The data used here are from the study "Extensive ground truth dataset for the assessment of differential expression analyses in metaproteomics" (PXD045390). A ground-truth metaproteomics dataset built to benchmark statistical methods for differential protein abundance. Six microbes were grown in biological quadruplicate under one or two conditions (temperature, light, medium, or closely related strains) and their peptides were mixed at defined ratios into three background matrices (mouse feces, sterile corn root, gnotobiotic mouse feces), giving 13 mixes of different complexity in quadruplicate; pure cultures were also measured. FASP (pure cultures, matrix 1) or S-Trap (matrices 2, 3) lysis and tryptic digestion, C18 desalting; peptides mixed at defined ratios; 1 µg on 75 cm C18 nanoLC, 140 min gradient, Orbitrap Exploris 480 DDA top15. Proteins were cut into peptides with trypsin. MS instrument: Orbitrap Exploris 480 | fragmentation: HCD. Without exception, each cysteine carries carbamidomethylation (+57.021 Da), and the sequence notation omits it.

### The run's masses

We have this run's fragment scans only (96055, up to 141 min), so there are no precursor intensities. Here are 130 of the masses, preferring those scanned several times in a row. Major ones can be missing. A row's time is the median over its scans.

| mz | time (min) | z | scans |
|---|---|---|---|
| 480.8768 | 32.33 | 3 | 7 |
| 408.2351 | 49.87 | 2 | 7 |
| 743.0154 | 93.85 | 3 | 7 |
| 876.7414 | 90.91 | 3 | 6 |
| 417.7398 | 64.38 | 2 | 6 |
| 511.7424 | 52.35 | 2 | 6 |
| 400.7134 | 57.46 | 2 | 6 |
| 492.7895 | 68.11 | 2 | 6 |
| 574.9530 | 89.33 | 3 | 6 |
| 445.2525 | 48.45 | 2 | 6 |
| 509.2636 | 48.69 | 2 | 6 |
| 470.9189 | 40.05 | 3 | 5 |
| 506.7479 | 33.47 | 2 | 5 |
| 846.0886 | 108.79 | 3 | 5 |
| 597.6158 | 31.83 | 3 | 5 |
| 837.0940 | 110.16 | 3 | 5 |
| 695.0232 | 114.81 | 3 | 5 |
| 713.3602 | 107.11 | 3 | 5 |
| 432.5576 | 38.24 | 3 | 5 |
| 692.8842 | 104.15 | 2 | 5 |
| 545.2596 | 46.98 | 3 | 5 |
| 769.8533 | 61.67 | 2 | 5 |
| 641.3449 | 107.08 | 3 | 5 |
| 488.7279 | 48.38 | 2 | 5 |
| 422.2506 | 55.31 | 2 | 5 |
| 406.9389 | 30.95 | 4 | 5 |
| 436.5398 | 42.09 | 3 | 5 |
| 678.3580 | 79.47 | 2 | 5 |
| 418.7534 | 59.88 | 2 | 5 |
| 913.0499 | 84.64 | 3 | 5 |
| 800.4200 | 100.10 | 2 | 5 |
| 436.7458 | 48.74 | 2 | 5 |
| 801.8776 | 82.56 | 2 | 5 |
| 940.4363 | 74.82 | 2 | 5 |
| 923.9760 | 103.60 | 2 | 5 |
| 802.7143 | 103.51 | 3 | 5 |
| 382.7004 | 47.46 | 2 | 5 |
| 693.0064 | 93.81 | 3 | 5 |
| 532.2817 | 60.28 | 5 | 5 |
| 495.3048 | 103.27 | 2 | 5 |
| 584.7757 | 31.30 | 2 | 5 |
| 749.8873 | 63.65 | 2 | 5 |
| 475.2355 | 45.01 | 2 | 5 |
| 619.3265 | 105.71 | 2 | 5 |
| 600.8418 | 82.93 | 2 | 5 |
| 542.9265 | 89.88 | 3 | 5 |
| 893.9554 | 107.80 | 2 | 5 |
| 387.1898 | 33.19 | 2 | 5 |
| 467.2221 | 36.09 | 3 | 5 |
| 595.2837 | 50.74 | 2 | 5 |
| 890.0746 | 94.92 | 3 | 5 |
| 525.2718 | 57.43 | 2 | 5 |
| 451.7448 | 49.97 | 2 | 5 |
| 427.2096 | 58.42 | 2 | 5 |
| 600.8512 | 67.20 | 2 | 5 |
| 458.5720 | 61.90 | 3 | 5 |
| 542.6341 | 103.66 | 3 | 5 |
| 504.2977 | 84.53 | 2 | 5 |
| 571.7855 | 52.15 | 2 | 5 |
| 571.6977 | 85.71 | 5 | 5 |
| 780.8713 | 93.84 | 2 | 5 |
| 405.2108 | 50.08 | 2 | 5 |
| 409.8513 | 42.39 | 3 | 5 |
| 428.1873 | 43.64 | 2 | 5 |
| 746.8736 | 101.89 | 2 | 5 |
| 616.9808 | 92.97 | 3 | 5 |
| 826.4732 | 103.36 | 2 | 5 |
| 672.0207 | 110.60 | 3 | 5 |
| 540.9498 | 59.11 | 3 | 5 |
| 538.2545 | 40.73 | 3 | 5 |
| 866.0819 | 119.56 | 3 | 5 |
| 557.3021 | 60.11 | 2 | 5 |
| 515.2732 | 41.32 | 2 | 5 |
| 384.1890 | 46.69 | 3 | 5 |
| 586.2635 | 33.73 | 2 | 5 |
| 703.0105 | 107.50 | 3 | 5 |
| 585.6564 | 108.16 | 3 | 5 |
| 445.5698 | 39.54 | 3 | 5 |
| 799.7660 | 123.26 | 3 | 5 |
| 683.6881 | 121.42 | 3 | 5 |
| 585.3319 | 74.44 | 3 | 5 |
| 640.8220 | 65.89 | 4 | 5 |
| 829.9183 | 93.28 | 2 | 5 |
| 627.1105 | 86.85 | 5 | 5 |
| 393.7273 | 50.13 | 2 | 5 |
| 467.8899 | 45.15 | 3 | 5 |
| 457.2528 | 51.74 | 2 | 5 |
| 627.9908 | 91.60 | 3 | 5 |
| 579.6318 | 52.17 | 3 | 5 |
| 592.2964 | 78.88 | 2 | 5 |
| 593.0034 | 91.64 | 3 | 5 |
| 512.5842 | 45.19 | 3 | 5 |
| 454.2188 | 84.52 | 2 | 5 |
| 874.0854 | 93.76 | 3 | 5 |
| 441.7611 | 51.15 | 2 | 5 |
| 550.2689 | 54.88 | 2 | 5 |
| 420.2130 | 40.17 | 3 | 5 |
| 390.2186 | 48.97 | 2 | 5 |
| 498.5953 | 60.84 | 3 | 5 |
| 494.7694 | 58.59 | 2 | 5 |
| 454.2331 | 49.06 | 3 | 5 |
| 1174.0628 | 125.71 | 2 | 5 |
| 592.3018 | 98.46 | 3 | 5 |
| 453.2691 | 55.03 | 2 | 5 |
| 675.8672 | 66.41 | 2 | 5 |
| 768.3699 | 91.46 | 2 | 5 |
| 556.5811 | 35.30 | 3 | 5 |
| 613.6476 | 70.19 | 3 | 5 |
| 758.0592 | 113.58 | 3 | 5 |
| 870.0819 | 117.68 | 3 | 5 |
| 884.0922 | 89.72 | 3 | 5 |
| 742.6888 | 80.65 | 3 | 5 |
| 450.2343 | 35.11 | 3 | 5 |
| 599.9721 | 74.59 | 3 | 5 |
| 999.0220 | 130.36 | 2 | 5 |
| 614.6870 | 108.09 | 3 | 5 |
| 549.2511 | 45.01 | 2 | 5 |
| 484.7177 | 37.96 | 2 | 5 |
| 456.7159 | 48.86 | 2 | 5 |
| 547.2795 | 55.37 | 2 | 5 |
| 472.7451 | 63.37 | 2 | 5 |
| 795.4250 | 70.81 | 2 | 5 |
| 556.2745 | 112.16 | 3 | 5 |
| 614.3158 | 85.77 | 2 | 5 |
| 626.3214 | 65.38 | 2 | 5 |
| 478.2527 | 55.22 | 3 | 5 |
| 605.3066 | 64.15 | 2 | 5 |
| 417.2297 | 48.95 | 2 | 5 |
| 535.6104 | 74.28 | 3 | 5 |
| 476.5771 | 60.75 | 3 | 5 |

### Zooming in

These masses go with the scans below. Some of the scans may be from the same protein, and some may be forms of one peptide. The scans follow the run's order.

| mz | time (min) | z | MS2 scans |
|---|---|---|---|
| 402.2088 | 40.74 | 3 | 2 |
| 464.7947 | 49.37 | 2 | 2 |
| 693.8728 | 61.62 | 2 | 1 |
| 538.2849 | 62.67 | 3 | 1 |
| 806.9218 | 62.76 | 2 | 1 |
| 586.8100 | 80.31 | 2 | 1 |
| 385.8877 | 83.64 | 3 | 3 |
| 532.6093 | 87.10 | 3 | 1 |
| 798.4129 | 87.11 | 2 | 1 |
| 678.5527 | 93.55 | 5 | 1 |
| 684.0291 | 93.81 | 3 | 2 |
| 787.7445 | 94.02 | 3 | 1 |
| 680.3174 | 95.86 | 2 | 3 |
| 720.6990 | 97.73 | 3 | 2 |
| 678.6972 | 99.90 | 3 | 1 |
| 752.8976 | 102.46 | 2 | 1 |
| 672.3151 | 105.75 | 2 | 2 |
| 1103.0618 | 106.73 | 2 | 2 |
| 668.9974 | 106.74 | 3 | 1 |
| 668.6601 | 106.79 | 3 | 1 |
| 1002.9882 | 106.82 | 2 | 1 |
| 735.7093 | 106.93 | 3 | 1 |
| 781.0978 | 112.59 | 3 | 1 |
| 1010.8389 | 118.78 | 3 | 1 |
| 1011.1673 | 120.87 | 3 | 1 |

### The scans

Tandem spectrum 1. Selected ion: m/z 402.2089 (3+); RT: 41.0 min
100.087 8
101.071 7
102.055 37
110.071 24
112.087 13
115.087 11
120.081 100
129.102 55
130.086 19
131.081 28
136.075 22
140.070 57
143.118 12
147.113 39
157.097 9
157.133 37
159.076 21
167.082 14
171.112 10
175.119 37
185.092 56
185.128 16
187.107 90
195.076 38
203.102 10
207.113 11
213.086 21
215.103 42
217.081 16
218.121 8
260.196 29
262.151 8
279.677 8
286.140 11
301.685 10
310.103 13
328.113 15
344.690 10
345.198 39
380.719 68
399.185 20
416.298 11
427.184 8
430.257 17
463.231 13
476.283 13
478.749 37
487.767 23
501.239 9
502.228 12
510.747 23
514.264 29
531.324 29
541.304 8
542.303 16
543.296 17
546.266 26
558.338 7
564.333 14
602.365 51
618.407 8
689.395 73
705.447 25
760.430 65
Annotation:
mz,ion
102.055,a1
112.087,immonium R-17
129.102,y1-18
130.086,y1-17
147.113,y1
203.102,a2
213.086,b2-18
260.196,y2
286.140,internal DVA
301.685,y5^2+
328.113,b3-18
345.198,y6^2+
380.719,y7^2+
416.298,y3
427.184,b4-18
430.257,y8^2+
487.767,y9^2+
531.324,y4
602.365,y5
689.395,y6
760.430,y7
Match: ETDVASADRLK
Estimated confidence: confident
Other possibilities: none
Source protein: Chaperone protein ClpB (clpB, Q1MBB5, Rhizobium johnstonii)

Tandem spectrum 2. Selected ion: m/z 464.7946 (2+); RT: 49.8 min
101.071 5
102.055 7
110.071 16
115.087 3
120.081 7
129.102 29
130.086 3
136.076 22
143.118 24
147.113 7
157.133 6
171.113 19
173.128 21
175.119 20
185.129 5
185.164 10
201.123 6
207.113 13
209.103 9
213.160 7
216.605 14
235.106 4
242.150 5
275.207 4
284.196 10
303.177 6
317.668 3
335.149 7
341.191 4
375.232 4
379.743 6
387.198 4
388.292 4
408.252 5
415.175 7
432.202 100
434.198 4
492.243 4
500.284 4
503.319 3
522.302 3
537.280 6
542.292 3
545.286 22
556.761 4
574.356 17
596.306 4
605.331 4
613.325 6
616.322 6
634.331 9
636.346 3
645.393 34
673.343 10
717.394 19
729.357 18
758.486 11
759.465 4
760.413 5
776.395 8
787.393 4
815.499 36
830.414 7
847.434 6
Annotation:
mz,ion
129.102,y1-18
130.086,y1-17
143.118,a2
147.113,y1
171.113,b2
242.150,internal GLA
275.207,y2
284.196,b3
379.743,y7^2+
388.292,y3
408.252,y8^2+
503.319,y4
574.356,y5
645.393,y6
815.499,y8
Match: LGLAADLKK
Estimated confidence: confident
Other possibilities: none
Source protein: Chaperone protein ClpB (clpB, Q1MBB5, Rhizobium johnstonii)
Probable co-eluting peptide: AYKEINGALPCR/3 at m/z 464.58, with y1 175.119, b2 235.106, y2 335.149, y3 432.202, b4 492.243, y4 545.286, b5 605.331, y5 616.322, y6 673.343, b7 776.395, y7 787.393, b8 847.434

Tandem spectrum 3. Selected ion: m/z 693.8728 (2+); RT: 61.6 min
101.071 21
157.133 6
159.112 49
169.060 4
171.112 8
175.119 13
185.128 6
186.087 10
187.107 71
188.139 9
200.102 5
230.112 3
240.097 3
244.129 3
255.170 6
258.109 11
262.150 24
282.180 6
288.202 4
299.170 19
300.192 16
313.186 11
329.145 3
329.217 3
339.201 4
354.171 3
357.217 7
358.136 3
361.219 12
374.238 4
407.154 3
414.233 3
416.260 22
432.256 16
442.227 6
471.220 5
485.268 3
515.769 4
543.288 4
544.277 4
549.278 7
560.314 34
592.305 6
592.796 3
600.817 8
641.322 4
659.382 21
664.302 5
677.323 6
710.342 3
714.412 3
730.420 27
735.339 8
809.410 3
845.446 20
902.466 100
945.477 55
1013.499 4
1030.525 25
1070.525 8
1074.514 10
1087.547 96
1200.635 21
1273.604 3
Annotation:
mz,ion
101.071,immonium Q
159.112,a2
171.112,internal IG
175.119,y1
186.087,internal GQ
187.107,b2
200.102,internal QA
262.150,y2
282.180,b3-18
299.170,internal IGQ
300.192,b3
339.201,b4-18
358.136,internal GQGD
361.219,y3
432.256,y4
485.268,b5
515.769,y10^2+
543.288,y5-17
544.277,y11^2+
560.314,y5
592.305,y12-17^2+
600.817,y12^2+
659.382,y6
710.342,b8-18
730.420,y7
809.410,b9-18
845.446,y8
902.466,y9
1013.499,y10-17
1030.525,y10
1070.525,y11-17
1087.547,y11
1200.635,y12
Match: SVIGQGDAVQAVSR
Estimated confidence: confident
Other possibilities: none
Source protein: Chaperone protein ClpB (clpB, Q1MBB5, Rhizobium johnstonii)
Probable co-eluting peptide: IAQEPIADNPYR/2 at m/z 693.85, with b2 185.128, b3 313.186, b4 442.227, y4 549.278, y5 664.302, y6 735.339, y8 945.477, y9 1074.514

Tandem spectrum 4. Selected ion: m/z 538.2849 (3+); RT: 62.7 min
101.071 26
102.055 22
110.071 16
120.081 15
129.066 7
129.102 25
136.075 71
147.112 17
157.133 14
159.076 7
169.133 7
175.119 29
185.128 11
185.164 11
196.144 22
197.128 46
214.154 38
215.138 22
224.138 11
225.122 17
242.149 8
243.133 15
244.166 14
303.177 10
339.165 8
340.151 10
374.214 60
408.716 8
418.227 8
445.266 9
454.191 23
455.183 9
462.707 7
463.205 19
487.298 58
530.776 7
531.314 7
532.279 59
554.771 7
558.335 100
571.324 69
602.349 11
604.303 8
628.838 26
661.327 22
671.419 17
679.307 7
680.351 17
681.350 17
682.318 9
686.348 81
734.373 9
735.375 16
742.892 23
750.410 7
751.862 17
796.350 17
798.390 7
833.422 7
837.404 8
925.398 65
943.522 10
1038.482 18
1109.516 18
Annotation:
mz,ion
101.071,a1
102.055,immonium E
157.133,internal LA-28
175.119,y1
185.128,internal LA
214.154,a2
224.138,b2-18
225.122,b2-17
242.149,b2
303.177,y2
339.165,b3-18
340.151,b3-17
374.214,y3
454.191,b4-18
462.707,b8-18^2+
463.205,b8-17^2+
487.298,y4
532.279,precursor-18^3+
554.771,b10-18^2+
558.335,y5
571.324,y10^2+
628.838,y11^2+
671.419,y6
682.318,b6-17
686.348,y12^2+
734.373,y13-17^2+
742.892,y13^2+
796.350,b7-17
925.398,b8-17
1038.482,b9-17
1109.516,b10-17
Match: QLDDARNELAIAQR
Estimated confidence: confident
Other possibilities: none
Source protein: Chaperone protein ClpB (clpB, Q1MBB5, Rhizobium johnstonii)
Probable co-eluting peptide: IEAEKVAAAQALAAEK/3 at m/z 538.30, with y1 147.112, b2 243.133, y4 418.227, y5 531.314, y6 602.349, y10 943.522

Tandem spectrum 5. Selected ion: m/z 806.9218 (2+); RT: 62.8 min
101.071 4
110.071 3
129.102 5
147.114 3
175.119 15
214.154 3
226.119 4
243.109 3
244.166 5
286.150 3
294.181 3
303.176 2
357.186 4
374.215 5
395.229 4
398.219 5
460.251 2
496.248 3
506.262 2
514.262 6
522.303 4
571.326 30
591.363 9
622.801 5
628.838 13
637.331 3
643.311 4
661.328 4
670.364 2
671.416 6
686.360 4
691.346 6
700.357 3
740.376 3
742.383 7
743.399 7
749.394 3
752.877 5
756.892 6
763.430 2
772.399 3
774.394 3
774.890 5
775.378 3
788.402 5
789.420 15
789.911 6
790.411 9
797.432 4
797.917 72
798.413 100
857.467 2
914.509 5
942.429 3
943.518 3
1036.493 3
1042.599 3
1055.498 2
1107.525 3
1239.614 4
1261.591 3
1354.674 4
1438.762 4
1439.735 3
Same neutral mass as scan 4, at another charge and at about the same time. The peaks in common include scan 4's y1, y2, y3, y6, y10^2+, y11^2+ and y12^2+.
Annotation:
mz,ion
101.071,a1
175.119,y1
214.154,a2
286.150,y2-17
303.176,y2
357.186,y3-17
374.215,y3
571.326,y10^2+
628.838,y11^2+
671.416,y6
686.360,y12^2+
797.917,precursor-18^2+
798.413,precursor-17^2+
914.509,y8
942.429,b8
1055.498,b9
1239.614,b11
1354.674,y12-17
Match: QLDDARNELAIAQR
Estimated confidence: confident
Other possibilities: none
Source protein: Chaperone protein ClpB (clpB, Q1MBB5, Rhizobium johnstonii)

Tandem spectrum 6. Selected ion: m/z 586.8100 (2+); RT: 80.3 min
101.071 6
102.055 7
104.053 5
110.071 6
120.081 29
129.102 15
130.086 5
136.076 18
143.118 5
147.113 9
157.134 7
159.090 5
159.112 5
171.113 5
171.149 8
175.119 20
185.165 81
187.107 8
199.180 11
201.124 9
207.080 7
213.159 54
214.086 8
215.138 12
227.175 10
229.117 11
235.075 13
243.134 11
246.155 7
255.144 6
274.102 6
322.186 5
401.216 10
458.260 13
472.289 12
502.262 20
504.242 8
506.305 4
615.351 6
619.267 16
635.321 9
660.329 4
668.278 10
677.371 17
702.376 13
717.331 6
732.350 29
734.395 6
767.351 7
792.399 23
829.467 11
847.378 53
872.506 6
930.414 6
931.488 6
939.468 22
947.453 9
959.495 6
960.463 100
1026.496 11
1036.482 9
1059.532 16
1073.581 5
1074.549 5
Annotation:
mz,ion
102.055,immonium E
175.119,y1
185.165,a2
201.124,internal ID-28
213.159,b2
229.117,internal ID
246.155,y2
504.242,y4
619.267,y5
732.350,y6
847.378,y7
960.463,y8
1059.532,y9
Match: IVIDLDEEAR
Estimated confidence: confident
Other possibilities: none
Source protein: Chaperone protein ClpB (clpB, Q1MBB5, Rhizobium johnstonii)
Probable co-eluting peptide: KFDMIVSSM[+15.9949]SITPER/3 at m/z 586.29, with y3 401.216, y4 502.262, b5 635.321, y6 702.376, b6 734.395

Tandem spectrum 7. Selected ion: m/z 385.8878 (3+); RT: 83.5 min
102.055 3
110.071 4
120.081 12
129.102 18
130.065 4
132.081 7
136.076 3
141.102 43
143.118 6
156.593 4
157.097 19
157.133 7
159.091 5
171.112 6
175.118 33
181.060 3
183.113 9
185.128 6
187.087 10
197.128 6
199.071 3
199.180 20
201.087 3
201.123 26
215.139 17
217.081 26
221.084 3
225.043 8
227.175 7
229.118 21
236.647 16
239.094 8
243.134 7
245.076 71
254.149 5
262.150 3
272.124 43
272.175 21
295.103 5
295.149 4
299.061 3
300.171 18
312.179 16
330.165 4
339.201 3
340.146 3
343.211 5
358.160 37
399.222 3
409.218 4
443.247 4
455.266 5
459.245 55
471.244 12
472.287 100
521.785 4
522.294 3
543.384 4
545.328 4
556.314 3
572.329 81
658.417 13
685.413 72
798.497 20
Annotation:
mz,ion
102.055,immonium E
110.071,immonium H
120.081,immonium F
156.593,y2^2+
175.118,y1
199.180,internal II-28
201.123,a2
215.139,internal EI-28
217.081,internal DE-28
227.175,internal II
229.118,b2
243.134,internal EI
245.076,internal DE
295.149,y2-17
312.179,y2
330.165,a3
340.146,b3-18
343.211,y5^2+
358.160,b3
443.247,a4
455.266,y7-18^2+
459.245,y3
471.244,b4
521.785,y8^2+
572.329,y4
685.413,y5
798.497,y6
Match: IDEIILFHR
Estimated confidence: confident
Other possibilities: none
Source protein: Chaperone protein ClpB (clpB, Q1MBB5, Rhizobium johnstonii)

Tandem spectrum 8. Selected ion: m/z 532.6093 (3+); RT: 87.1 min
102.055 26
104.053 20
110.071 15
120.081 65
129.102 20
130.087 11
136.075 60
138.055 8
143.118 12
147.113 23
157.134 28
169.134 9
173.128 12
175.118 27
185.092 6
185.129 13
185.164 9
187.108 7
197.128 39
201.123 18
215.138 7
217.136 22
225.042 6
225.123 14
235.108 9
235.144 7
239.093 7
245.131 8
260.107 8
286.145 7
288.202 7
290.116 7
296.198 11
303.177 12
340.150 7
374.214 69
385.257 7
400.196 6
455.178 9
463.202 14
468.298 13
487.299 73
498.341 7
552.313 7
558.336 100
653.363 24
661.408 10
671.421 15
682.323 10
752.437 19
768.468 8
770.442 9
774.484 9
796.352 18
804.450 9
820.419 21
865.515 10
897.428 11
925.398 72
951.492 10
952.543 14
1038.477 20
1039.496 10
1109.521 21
Relative to scan 5, this peptide measures about 17.02 Da lighter. Shared peaks include scan 5's y1, y2, y3 and y6. Moved by the same mass: scan 5's b8 to 925.398, b9 to 1038.477.
Annotation:
mz,ion
102.055,immonium E
157.134,internal LA-28
175.118,y1
185.129,internal LA
197.128,a2
225.123,b2
303.177,y2
340.150,b3
374.214,y3
400.196,internal RNE
455.178,b4
463.202,b8^2+
487.299,y4
558.336,y5
671.421,y6
682.323,b6
796.352,b7
925.398,b8
1038.477,b9
1109.521,b10
Match: [-17.0265]-QLDDARNELAIAQR
Estimated confidence: confident
Other possibilities: none
Source protein: Chaperone protein ClpB (clpB, Q1MBB5, Rhizobium johnstonii)

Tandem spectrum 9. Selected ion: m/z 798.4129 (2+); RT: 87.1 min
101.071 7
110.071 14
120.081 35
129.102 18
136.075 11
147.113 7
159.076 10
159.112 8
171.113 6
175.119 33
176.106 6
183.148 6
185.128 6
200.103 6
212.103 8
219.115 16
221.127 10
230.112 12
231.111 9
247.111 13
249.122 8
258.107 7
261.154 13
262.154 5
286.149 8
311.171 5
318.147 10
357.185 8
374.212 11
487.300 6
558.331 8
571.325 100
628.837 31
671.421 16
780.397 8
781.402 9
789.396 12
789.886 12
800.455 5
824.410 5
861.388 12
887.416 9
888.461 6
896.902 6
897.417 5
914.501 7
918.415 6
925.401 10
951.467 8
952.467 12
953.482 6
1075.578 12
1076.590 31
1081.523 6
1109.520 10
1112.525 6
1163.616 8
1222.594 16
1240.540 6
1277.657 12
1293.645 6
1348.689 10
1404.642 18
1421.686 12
The same neutral mass as scan 8, in a different charge state and at about the same time. The peaks in common include that scan's b8, b10, y1, y3, y4, y5 and y6.
Annotation:
mz,ion
101.071,immonium Q
175.119,y1
185.128,internal LA
200.103,internal AQ
286.149,y2-17
357.185,y3-17
374.212,y3
487.300,y4
558.331,y5
571.325,y10^2+
628.837,y11^2+
671.421,y6
789.396,precursor-18^2+
789.886,precursor-17^2+
800.455,y7
914.501,y8
925.401,b8
1081.523,a10
1109.520,b10
1222.594,b11
1293.645,b12
1421.686,b13
Match: [-17.0265]-QLDDARNELAIAQR
Estimated confidence: confident
Other possibilities: none
Source protein: Chaperone protein ClpB (clpB, Q1MBB5, Rhizobium johnstonii)

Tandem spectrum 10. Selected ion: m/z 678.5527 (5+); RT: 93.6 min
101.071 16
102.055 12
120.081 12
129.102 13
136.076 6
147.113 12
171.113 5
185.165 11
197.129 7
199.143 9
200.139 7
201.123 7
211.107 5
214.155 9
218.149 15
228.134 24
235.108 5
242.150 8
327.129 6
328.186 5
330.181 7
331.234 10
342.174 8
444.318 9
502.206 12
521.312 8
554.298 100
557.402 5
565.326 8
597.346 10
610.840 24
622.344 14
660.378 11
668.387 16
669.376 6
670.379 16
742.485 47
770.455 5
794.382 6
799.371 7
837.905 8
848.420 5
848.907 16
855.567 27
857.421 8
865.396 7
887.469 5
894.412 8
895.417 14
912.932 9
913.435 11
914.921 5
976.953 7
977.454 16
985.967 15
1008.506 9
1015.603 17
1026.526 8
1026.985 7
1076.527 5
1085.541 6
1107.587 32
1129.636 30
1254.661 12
Annotation:
mz,ion
101.071,a1
102.055,immonium E
214.155,a2
242.150,b2
327.129,internal PDN
328.186,internal LVD
554.298,y10^2+
597.346,y5
610.840,y11^2+
660.378,y12^2+
668.387,y6
799.371,b15-17^2+
848.420,b16-18^2+
848.907,b16-17^2+
857.421,b16^2+
912.932,b17-17^2+
913.435,b17-17^2+ 13C
976.953,b18-18^2+
977.454,b18-17^2+
985.967,b18^2+
1026.985,b19-17^2+
1076.527,b20-17^2+
1107.587,y10
Match: QLVDAEKQDGDRGAMVQEVVIPDNIAHVVSR
Estimated confidence: probable
Other possibilities: none
Source protein: Chaperone protein ClpB (clpB, Q1MBB5, Rhizobium johnstonii)
Probable co-eluting peptide: INNCIGQILLAK/2 at m/z 678.89, with y1 147.113, y2 218.149, b2 228.134, y3 331.234, b3 342.174, y4 444.318, b4 502.206, y5 557.402, y7 742.485, y8 855.567, y10 1129.636

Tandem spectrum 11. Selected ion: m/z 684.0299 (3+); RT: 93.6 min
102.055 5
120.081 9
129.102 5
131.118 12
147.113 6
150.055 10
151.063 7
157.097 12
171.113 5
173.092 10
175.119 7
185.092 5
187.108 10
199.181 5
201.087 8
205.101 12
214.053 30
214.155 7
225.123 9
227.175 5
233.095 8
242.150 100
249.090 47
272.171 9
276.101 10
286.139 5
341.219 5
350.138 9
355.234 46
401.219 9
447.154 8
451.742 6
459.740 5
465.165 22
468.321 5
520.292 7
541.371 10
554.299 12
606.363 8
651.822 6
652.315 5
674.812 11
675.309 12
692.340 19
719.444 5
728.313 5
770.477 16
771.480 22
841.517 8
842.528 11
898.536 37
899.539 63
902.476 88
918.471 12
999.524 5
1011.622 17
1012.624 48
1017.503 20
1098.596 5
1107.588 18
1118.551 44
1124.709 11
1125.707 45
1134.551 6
Annotation:
mz,ion
102.055,immonium E
175.119,y1
276.101,b3
554.299,y10^2+
1107.588,y10
Match: GAM[+15.9949]VQEVVIPDNIAHVVSR
Estimated confidence: possible
Other possibilities: none
Source protein: Chaperone protein ClpB (clpB, Q1MBB5, Rhizobium johnstonii), if the peptide is right
Probable co-eluting peptide: IQILGAGATPVVVK/2 at m/z 683.43, with y1 147.113, b2 242.150, b3 355.234, b4 468.321, y5 541.371, y8 770.477, y9 841.517, y10 898.536, y11 1011.622, y12 1124.709

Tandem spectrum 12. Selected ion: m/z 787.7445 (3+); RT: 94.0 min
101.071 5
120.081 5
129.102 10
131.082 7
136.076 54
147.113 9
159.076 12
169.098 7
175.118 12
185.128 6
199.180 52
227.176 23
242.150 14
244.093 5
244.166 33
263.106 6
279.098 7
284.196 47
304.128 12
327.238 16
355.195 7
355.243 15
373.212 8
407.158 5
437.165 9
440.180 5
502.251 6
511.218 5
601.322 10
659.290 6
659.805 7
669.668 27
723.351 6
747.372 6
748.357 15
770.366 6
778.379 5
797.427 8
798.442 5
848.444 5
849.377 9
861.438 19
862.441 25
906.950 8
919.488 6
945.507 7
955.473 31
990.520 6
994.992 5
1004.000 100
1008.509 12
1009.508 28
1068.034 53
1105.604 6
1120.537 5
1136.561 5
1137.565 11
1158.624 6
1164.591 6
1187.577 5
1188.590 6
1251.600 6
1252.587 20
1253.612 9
Annotation:
mz,ion
136.076,immonium Y
169.098,internal AP
175.118,y1
185.128,internal AL
199.180,a2
227.176,b2
242.150,internal IGA
244.093,internal EGG
279.098,internal YD
284.196,b3
747.372,y14^2+
906.950,y17^2+
955.473,y18^2+
994.992,y19-18^2+
1004.000,y19^2+
1068.034,y21^2+
1158.624,y11
Match: LIGAPPGYVGYDEGGALTEAVRR
Estimated confidence: probable
Other possibilities: none
Source protein: Chaperone protein ClpB (clpB, Q1MBB5, Rhizobium johnstonii)
Probable co-eluting peptide: ASYDQFLM[+15.9949]VEEPK/2 at m/z 786.87, with y1 147.113, b2 159.076, y2 244.166, y3 373.212, b4 437.165, y4 502.251, y5 601.322, y6 748.357, y7 861.438, y8 1008.509, y9 1136.561, y10 1251.600

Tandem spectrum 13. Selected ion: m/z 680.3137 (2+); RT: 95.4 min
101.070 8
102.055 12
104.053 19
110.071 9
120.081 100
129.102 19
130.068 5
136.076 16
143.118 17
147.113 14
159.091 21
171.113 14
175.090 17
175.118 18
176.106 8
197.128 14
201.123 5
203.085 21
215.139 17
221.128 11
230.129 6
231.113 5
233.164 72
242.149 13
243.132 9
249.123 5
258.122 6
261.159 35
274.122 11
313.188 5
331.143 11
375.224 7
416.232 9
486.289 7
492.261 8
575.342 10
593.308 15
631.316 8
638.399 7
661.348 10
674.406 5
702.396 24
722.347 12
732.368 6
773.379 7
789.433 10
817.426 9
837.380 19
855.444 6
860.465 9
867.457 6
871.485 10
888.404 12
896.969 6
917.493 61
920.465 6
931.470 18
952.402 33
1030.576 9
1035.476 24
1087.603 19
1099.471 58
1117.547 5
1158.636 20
Annotation:
mz,ion
102.055,immonium E
104.053,immonium M
120.081,immonium F
175.118,y1
233.164,a2
261.159,b2
492.261,y4
593.308,y5
722.347,y6
773.379,y7-64
837.380,y7
888.404,y8-64
952.402,y8
1035.476,y9-64
1099.471,y9
Match: FLFDDETAM[+15.9949]VR
Estimated confidence: confident
Other possibilities: none
Source protein: Chaperone protein ClpB (clpB, Q1MBB5, Rhizobium johnstonii)
Probable co-eluting peptide: MAAGLGADVSILDK/2 at m/z 680.86, with y1 147.113, b2 203.085, b3 274.122, b4 331.143, y3 375.224, y5 575.342, y6 674.406, y7 789.433, y8 860.465, y9 917.493, y10 1030.576, y11 1087.603, y12 1158.636

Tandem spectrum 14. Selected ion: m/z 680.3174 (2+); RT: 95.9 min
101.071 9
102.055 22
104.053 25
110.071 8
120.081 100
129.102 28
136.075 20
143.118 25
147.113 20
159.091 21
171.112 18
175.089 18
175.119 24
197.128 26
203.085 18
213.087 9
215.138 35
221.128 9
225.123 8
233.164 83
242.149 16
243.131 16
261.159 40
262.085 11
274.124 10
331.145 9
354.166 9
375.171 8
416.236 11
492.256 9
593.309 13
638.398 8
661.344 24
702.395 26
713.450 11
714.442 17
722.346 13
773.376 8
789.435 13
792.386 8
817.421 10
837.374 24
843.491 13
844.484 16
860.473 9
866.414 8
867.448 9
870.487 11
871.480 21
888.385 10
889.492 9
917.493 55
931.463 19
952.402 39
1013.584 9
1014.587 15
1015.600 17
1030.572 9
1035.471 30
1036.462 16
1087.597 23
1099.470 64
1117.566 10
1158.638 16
The same precursor as scan 13 and at about the same time. Recurring here: that scan's b2, y1, y4, y5, y6, y7, y8 and y9.
Annotation:
mz,ion
102.055,immonium E
104.053,immonium M
120.081,immonium F
175.119,y1
233.164,a2
261.159,b2
492.256,y4
593.309,y5
722.346,y6
773.376,y7-64
837.374,y7
952.402,y8
1035.471,y9-64
1099.470,y9
Match: FLFDDETAM[+15.9949]VR
Estimated confidence: confident
Other possibilities: none
Source protein: Chaperone protein ClpB (clpB, Q1MBB5, Rhizobium johnstonii)
Probable co-eluting peptide: MAAGLGADVSILDK/2 at m/z 680.86, with y1 147.113, b2 203.085, b3 274.124, b4 331.145, y7 789.435, y8 860.473, y9 917.493, y10 1030.572, y11 1087.597, y12 1158.638

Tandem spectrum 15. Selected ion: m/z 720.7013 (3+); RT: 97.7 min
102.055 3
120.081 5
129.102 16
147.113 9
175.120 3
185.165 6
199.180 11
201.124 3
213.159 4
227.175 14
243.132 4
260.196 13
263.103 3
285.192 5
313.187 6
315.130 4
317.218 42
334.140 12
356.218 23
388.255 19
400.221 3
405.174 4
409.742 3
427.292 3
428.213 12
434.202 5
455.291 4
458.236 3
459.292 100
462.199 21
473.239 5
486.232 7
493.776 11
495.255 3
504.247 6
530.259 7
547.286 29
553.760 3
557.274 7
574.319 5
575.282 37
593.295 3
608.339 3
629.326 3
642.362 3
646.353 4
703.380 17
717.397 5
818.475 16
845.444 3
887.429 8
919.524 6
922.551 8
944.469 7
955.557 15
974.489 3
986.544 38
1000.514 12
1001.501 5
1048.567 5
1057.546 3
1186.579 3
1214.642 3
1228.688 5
Annotation:
mz,ion
102.055,immonium E
175.120,y1
629.326,b5
646.353,y6
717.397,y7
845.444,y8
944.469,b8
974.489,y9
1057.546,b9
1186.579,b10
Match: RLETEVTDLEEQADALTAR
Estimated confidence: probable
Other possibilities: none
Source protein: Chaperone protein ClpB (clpB, Q1MBB5, Rhizobium johnstonii)
Probable co-eluting peptide: GLM[+15.9949]AKPSGEIIETPIISNFK/3 at m/z 721.06, with y1 147.113, y4 495.255, y5 608.339, y7 818.475, b9 887.429, y8 919.524, b10 1000.514, y9 1048.567

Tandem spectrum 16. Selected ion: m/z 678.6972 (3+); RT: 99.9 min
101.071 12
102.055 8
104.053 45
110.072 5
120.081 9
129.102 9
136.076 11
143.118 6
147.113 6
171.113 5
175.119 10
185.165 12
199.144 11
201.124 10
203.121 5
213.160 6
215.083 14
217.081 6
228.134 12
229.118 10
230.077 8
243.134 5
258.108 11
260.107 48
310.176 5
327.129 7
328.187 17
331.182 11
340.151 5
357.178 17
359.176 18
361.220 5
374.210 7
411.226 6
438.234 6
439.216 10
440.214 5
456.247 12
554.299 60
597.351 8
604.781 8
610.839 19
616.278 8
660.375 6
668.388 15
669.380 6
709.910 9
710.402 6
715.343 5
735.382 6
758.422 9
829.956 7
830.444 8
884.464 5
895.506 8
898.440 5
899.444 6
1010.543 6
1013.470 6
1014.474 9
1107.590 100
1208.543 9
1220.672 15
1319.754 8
Against scan 10, this peptide measures about 1354.66 Da lighter. Shared peaks include scan 10's y5, y6, y10, y10^2+, y11^2+ and y12^2+.
Annotation:
mz,ion
101.071,a2
102.055,immonium E
104.053,immonium M
110.072,immonium H
175.119,y1
185.165,internal VI-28
199.144,internal VV
201.124,internal EV-28
213.160,internal VI
228.134,internal VQ
229.118,internal EV
230.077,internal DN
258.108,internal QE
260.107,b3
310.176,internal EVV-18
327.129,internal PDN
328.187,internal EVV
331.182,a4
357.178,internal VQE
359.176,b4
361.220,y3
440.214,internal IPDN
456.247,internal VQEV
554.299,y10^2+
597.351,y5
610.839,y11^2+
616.278,b6
660.375,y12^2+
668.388,y6
709.910,y13^2+
715.343,b7
829.956,y15-17^2+
895.506,y8
1010.543,y9
1107.590,y10
1220.672,y11
1319.754,y12
Match: GAMVQEVVIPDNIAHVVSR
Estimated confidence: confident
Other possibilities: none
Source protein: Chaperone protein ClpB (clpB, Q1MBB5, Rhizobium johnstonii)

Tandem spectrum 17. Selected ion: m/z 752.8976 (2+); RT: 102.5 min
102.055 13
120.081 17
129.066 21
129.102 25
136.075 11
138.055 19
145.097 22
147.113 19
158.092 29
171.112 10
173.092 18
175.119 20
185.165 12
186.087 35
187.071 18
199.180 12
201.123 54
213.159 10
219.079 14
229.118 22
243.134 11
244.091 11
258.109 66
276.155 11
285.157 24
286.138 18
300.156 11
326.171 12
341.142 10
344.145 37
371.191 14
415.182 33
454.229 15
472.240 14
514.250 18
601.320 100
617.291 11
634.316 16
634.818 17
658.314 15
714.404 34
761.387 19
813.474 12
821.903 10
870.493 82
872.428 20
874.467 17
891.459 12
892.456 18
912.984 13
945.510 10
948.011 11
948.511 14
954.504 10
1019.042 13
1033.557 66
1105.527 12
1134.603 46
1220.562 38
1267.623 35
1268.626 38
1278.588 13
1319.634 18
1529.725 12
Annotation:
mz,ion
102.055,immonium E
129.066,b2
129.102,y1-18
136.075,immonium Y
147.113,y1
258.109,b3
276.155,y2
300.156,internal GEL
326.171,internal IPD
371.191,b4
454.229,b5-18
472.240,b5
601.320,y5
617.291,b6-18
714.404,y6
813.474,y7
870.493,y8
1033.557,y9
1134.603,y10
Match: AGELTYGVIPDLEK
Estimated confidence: confident
Other possibilities: none
Source protein: Chaperone protein ClpB (clpB, Q1MBB5, Rhizobium johnstonii)
Probable co-eluting peptide: DIDAVVICTPTDTHADLIER/3 at m/z 752.04, with y1 175.119, b2 229.118, b3 344.145, b4 415.182, b5 514.250, y8 954.504, y11 1267.623

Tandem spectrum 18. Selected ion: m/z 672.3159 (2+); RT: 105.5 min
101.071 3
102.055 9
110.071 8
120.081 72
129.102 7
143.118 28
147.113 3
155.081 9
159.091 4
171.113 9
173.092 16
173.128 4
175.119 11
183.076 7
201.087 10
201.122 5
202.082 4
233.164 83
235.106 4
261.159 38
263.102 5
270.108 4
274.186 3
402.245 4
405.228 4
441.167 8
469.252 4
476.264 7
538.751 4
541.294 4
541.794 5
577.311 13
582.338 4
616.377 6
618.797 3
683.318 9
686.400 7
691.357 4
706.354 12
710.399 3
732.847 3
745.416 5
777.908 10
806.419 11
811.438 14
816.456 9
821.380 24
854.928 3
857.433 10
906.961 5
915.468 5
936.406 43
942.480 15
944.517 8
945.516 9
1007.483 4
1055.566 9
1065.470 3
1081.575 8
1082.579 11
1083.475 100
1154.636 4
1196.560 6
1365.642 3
Relative to scan 13, this peptide measures about 16.00 Da lighter. The peaks in common include scan 13's b2 and y1. Moved by the same mass: scan 13's y4 to 476.264, y5 to 577.311, y6 to 706.354, y7 to 821.380, y8 to 936.406.
Annotation:
mz,ion
102.055,immonium E
120.081,immonium F
155.081,internal TA-18
173.092,internal TA
175.119,y1
233.164,a2
235.106,internal FD-28
261.159,b2
263.102,internal FD
274.186,y2
405.228,y3
476.264,y4
577.311,y5
706.354,y6
821.380,y7
936.406,y8
1065.470,y9-18
1083.475,y9
1196.560,y10
Match: FLFDDETAMVR
Estimated confidence: confident
Other possibilities: none
Source protein: Chaperone protein ClpB (clpB, Q1MBB5, Rhizobium johnstonii)
Probable co-eluting peptide: GIPTDIHTGEGVSAAEVIMTQLHAGGK/4 at m/z 673.10, with y1 147.113, b2 171.113, y5 469.252, y6 582.338, y8 811.438, y9 942.480, y10 1055.566, y11 1154.636

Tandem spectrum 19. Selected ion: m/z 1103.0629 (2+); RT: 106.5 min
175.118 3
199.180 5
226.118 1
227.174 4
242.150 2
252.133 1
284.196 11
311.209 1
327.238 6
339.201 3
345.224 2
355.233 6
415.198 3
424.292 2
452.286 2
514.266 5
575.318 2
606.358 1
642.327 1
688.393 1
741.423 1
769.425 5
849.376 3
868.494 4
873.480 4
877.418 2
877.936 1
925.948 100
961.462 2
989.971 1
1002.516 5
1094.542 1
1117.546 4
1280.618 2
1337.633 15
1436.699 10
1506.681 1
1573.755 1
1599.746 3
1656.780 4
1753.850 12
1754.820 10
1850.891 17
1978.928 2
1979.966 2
Compared with scan 12, this peptide measures about 156.10 Da lighter. The peaks in common include scan 12's b2, b3 and y1. Moved by the same mass, divided by the ion's charge: scan 12's y11 to 1002.516 (y10 here), y18^2+ to 877.418 (y17^2+ here), y19^2+ to 925.948 (y18^2+ here), y21^2+ to 989.971 (y20^2+ here).
Annotation:
mz,ion
175.118,y1
199.180,a2
226.118,internal GAP
227.174,b2
242.150,internal IGA
252.133,internal PPG
284.196,b3
327.238,a4
339.201,internal IGAP
345.224,y3
355.233,b4
415.198,internal PPGY
424.292,a5
452.286,b5
514.266,internal PPGYV
575.318,y5
606.358,b7
688.393,y6
741.423,y7-18
769.425,b8
868.494,b9
873.480,y9
877.418,y17^2+
925.948,y18^2+
961.462,y19^2+
989.971,y20^2+
1002.516,y10
1094.542,precursor-17^2+
1117.546,y11
1280.618,y12
1337.633,y13
1436.699,y14
1599.746,y15
1656.780,y16
1753.850,y17
1850.891,y18
1978.928,y20
Match: LIGAPPGYVGYDEGGALTEAVR
Estimated confidence: confident
Other possibilities: none
Source protein: Chaperone protein ClpB (clpB, Q1MBB5, Rhizobium johnstonii)

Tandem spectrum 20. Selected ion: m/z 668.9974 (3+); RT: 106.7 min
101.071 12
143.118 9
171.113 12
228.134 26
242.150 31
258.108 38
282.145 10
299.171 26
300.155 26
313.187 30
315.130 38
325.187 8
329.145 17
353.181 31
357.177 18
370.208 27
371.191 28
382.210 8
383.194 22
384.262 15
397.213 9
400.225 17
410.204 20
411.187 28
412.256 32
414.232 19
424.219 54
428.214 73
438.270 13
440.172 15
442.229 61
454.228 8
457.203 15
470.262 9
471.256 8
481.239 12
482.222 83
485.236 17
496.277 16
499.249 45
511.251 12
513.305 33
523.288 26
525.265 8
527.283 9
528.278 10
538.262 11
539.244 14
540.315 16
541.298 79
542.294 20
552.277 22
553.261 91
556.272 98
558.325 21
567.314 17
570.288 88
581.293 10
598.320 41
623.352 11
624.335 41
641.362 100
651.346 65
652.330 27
Annotation:
mz,ion
101.071,immonium Q
513.305,y5-18
552.277,y10^2+
Match: LETEVTDLEEQADALTAR picked at isotope +1
Estimated confidence: possible
Other possibilities: none
Source protein: Chaperone protein ClpB (clpB, Q1MBB5, Rhizobium johnstonii), if the peptide is right

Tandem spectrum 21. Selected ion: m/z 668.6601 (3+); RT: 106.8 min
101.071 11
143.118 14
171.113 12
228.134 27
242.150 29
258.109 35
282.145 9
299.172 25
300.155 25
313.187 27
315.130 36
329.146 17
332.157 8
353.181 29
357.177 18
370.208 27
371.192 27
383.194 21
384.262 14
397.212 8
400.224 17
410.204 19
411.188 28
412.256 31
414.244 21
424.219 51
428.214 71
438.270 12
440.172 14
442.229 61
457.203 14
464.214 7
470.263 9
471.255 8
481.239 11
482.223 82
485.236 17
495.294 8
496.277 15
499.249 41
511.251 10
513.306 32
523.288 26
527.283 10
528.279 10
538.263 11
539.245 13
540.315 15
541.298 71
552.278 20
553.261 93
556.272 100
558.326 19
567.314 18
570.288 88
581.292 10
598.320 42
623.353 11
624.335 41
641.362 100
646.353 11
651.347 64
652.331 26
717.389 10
Annotation:
mz,ion
101.071,immonium Q
513.306,y5-18
552.278,y10^2+
646.353,y6
717.389,y7
Match: LETEVTDLEEQADALTAR
Estimated confidence: possible
Other possibilities: none
Source protein: Chaperone protein ClpB (clpB, Q1MBB5, Rhizobium johnstonii), if the peptide is right

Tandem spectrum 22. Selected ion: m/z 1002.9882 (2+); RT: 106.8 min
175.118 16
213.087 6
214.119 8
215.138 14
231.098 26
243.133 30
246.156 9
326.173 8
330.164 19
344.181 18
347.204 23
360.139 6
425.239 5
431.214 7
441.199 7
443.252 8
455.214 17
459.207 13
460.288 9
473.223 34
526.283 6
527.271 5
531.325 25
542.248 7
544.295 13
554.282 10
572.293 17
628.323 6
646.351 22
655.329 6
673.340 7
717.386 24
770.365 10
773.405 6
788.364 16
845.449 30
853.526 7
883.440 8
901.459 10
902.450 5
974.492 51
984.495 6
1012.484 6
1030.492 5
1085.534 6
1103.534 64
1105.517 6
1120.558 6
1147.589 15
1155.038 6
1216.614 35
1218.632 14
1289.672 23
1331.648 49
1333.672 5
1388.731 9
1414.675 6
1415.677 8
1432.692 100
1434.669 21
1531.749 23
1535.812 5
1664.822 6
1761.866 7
Annotation:
mz,ion
175.118,y1
213.087,internal ET-18
215.138,a2
231.098,internal ET
243.133,b2
246.156,y2
326.173,b3-18
330.164,internal TEV
344.181,b3
347.204,y3
360.139,internal ETE
431.214,internal TEVT
455.214,b4-18
459.207,internal ETEV
460.288,y4
473.223,b4
531.325,y5
544.295,a5
554.282,b5-18
572.293,b5
646.351,y6
655.329,b6-18
673.340,b6
717.386,y7
770.365,b7-18
788.364,b7
845.449,y8
883.440,b8-18
901.459,b8
974.492,y9
1012.484,b9-18
1030.492,b9
1085.534,y10-18
1103.534,y10
1216.614,y11
1331.648,y12
1414.675,y13-18
1415.677,y13-17
1432.692,y13
1531.749,y14
1761.866,y16
Match: LETEVTDLEEQADALTAR picked at isotope +1
Estimated confidence: confident
Other possibilities: none
Source protein: Chaperone protein ClpB (clpB, Q1MBB5, Rhizobium johnstonii)

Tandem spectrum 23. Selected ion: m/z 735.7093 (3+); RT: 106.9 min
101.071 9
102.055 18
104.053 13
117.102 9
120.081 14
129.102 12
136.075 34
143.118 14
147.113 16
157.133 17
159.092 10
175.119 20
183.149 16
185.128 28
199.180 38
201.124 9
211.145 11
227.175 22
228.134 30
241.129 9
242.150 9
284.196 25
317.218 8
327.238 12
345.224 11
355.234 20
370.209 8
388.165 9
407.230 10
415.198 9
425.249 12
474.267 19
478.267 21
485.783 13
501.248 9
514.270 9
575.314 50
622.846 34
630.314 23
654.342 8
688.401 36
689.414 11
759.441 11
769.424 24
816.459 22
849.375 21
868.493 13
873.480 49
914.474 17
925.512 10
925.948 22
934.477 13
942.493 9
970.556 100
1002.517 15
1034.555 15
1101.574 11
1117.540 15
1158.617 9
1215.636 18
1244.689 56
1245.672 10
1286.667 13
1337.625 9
The same neutral mass as scan 19, in a different charge state and at about the same time. The peaks in common include scan 19's y3, y5, y6, y9, y10, y11, y13 and y18^2+.
Annotation:
mz,ion
102.055,immonium E
136.075,immonium Y
175.119,y1
199.180,a2
227.175,b2
242.150,internal IGA
284.196,b3
327.238,a4
345.224,y3
355.234,b4
415.198,internal PPGY
474.267,y4
575.314,y5
688.401,y6
759.441,y7
769.424,b8
816.459,y8
868.493,b9
873.480,y9
925.512,b10
925.948,y18^2+
1002.517,y10
1117.540,y11
1337.625,y13
Match: LIGAPPGYVGYDEGGALTEAVR
Estimated confidence: confident
Other possibilities: none
Source protein: Chaperone protein ClpB (clpB, Q1MBB5, Rhizobium johnstonii)
Probable co-eluting peptide: LAAGGMPQSLLDLGK/2 at m/z 735.90, with y1 147.113, b2 185.128, y3 317.218, b5 370.209, b6 501.248, y9 970.556, y11 1158.617, y12 1215.636

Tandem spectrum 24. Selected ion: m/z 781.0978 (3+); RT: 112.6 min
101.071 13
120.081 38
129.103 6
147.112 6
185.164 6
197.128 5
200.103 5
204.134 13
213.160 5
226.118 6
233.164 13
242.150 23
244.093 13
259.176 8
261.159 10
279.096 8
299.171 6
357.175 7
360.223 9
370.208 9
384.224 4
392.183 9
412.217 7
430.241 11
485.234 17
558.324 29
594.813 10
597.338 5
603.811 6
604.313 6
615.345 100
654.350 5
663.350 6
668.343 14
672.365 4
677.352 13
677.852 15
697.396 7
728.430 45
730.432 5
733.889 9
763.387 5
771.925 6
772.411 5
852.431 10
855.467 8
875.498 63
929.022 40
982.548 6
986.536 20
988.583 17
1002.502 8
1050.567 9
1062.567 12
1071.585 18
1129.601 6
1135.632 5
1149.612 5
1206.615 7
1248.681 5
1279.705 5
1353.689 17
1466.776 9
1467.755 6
Annotation:
mz,ion
101.071,a2
120.081,immonium F
129.103,y1-18
147.112,y1
204.134,y2
233.164,internal FI-28
242.150,b3
244.093,internal QD
261.159,internal FI
299.171,y7-18^2+
357.175,internal LQD
360.223,y4
370.208,b4
412.217,internal PTGVG
485.234,b5
558.324,y6
594.813,b12-18^2+
597.338,y7-18
603.811,b12^2+
604.313,b12^2+ 13C
615.345,y7
668.343,b13-18^2+
677.352,b13^2+
677.852,b13^2+ 13C
728.430,y8
733.889,b14^2+
852.431,b8
875.498,y9
929.022,y18^2+
986.536,y19^2+
988.583,y10
1050.567,y20^2+
1062.567,b10
1206.615,b12
1279.705,y13
1353.689,b13
1466.776,b14
Match: AGLQDPNRPIGSFIFLGPTGVGK
Estimated confidence: confident
Other possibilities: none
Source protein: Chaperone protein ClpB (clpB, Q1MBB5, Rhizobium johnstonii)

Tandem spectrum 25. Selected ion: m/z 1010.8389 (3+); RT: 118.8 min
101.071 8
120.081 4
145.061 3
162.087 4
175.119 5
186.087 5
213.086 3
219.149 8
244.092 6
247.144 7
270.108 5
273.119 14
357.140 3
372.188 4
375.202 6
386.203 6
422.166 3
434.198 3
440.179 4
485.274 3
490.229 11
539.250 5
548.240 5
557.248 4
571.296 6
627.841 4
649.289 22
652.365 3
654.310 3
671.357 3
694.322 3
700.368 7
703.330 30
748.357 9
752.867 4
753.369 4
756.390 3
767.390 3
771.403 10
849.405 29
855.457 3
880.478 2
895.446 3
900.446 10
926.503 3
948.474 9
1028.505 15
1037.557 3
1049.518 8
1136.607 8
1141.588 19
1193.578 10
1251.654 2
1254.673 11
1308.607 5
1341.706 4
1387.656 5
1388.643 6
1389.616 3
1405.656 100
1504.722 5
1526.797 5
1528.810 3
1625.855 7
Annotation:
mz,ion
101.071,immonium Q
120.081,immonium F
145.061,internal SG
175.119,y1
186.087,internal GQ
213.086,internal DP
219.149,a2
244.092,internal QD
247.144,b2
270.108,internal PDG
273.119,y2-17
357.140,internal PDGS
372.188,internal SGQV
375.202,b3
386.203,internal LSGQ
434.198,y4
490.229,b4
548.240,y5
649.289,y6
652.365,internal PLAEQI
694.322,y14-18^2+
700.368,b6
703.330,y14^2+
748.357,y7
752.867,y15^2+
753.369,y15^2+ 13C
771.403,b7
849.405,y8
900.446,b8
948.474,y9
1028.505,b9
1049.518,y10
1141.588,b10
1193.578,y12
1254.673,b11
1308.607,y13
1341.706,b12
1387.656,y14-18
1405.656,y14
1504.722,y15
1526.797,b14
1625.855,b15
Match: FVQDPLAEQILSGQVPDGSTVTVTNGSDR
Estimated confidence: confident
Other possibilities: none
Source protein: Chaperone protein ClpB (clpB, Q1MBB5, Rhizobium johnstonii)

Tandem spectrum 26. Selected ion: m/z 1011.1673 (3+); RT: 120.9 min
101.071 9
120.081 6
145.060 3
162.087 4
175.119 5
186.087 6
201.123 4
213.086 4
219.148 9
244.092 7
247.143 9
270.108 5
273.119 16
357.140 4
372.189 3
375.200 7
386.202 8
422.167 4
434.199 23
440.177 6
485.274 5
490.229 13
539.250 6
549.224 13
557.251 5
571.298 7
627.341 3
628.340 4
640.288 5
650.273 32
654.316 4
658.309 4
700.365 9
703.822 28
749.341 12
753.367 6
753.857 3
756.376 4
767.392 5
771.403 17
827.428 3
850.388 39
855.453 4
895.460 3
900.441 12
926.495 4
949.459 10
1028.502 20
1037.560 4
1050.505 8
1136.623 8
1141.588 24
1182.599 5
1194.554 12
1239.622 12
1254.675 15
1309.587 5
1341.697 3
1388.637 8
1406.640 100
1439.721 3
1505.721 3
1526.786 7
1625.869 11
Relative to scan 25, the neutral mass is about 0.99 Da heavier. The peaks in common include that scan's b9, b10, b11, b12, b14, b15, y1 and y4. Moved by the same mass: that scan's y5 to 549.224, y6 to 650.273, y7 to 749.341, y8 to 850.388, y9 to 949.459.
Annotation:
mz,ion
101.071,immonium Q
120.081,immonium F
145.060,internal SG
175.119,y1
186.087,internal GQ
201.123,internal LS
213.086,internal DP
219.148,a2
244.092,internal QD
247.143,b2
270.108,internal PDG
273.119,y2-17
357.140,internal PDGS
372.189,internal SGQV
375.200,b3
386.202,internal LSGQ
434.199,y4
490.229,b4
549.224,y5
557.251,internal PDGSTV
650.273,y6
700.365,b6
703.822,y14^2+
749.341,y7
771.403,b7
850.388,y8
900.441,b8
949.459,y9
1028.502,b9
1050.505,y10
1141.588,b10
1194.554,y12
1254.675,b11
1309.587,y13
1341.697,b12
1388.637,y14-18
1406.640,y14
1505.721,y15
1526.786,b14
1625.869,b15
Match: FVQDPLAEQILSGQVPDGSTVTVTN[+0.9840]GSDR
Estimated confidence: confident
Other possibilities: none
Source protein: Chaperone protein ClpB (clpB, Q1MBB5, Rhizobium johnstonii)

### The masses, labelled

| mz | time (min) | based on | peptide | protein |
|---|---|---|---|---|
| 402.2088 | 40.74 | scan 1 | ETDVASADRLK | clpB |
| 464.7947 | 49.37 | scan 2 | LGLAADLKK | clpB |
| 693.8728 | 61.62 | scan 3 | SVIGQGDAVQAVSR | clpB |
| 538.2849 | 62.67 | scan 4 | QLDDARNELAIAQR | clpB |
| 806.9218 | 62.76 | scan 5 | QLDDARNELAIAQR | clpB |
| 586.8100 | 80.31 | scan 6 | IVIDLDEEAR | clpB |
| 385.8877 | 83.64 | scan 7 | IDEIILFHR | clpB |
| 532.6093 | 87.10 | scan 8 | [-17.0265]-QLDDARNELAIAQR | clpB |
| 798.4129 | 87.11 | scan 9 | [-17.0265]-QLDDARNELAIAQR | clpB |
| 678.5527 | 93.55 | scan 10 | QLVDAEKQDGDRGAMVQEVVIPDNIAHVVSR | clpB |
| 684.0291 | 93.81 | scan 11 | GAM[+15.9949]VQEVVIPDNIAHVVSR (uncertain) | clpB, if the peptide is right |
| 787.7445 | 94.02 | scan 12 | LIGAPPGYVGYDEGGALTEAVRR | clpB |
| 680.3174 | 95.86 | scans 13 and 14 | FLFDDETAM[+15.9949]VR | clpB |
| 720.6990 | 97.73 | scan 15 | RLETEVTDLEEQADALTAR | clpB |
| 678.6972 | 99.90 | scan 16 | GAMVQEVVIPDNIAHVVSR | clpB |
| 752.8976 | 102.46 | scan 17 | AGELTYGVIPDLEK | clpB |
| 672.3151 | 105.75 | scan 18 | FLFDDETAMVR | clpB |
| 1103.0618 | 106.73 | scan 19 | LIGAPPGYVGYDEGGALTEAVR | clpB |
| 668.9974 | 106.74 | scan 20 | LETEVTDLEEQADALTAR picked at isotope +1 (uncertain) | clpB, if the peptide is right |
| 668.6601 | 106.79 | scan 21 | LETEVTDLEEQADALTAR (uncertain) | clpB, if the peptide is right |
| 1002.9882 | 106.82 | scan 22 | LETEVTDLEEQADALTAR picked at isotope +1 | clpB |
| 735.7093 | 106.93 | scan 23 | LIGAPPGYVGYDEGGALTEAVR | clpB |
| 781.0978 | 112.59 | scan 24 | AGLQDPNRPIGSFIFLGPTGVGK | clpB |
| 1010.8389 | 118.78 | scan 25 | FVQDPLAEQILSGQVPDGSTVTVTNGSDR | clpB |
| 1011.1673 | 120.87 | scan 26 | FVQDPLAEQILSGQVPDGSTVTVTN[+0.9840]GSDR | clpB |

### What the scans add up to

- Scans 1, 2, 3, 4, 5, 6, 7, 8, 9, 10, 12, 13, 14, 15, 16, 17, 18, 19, 22, 23, 24, 25 and 26: 16 peptides of Chaperone protein ClpB (clpB, Q1MBB5, Rhizobium johnstonii). These scans cover residues 433-462, 470-492, 499-543, 570-583, 590-612, 622-632, 647-669, 758-766, 792-801 and 825-853 of its 866 residues. Scans 11, 20 and 21 may belong here too.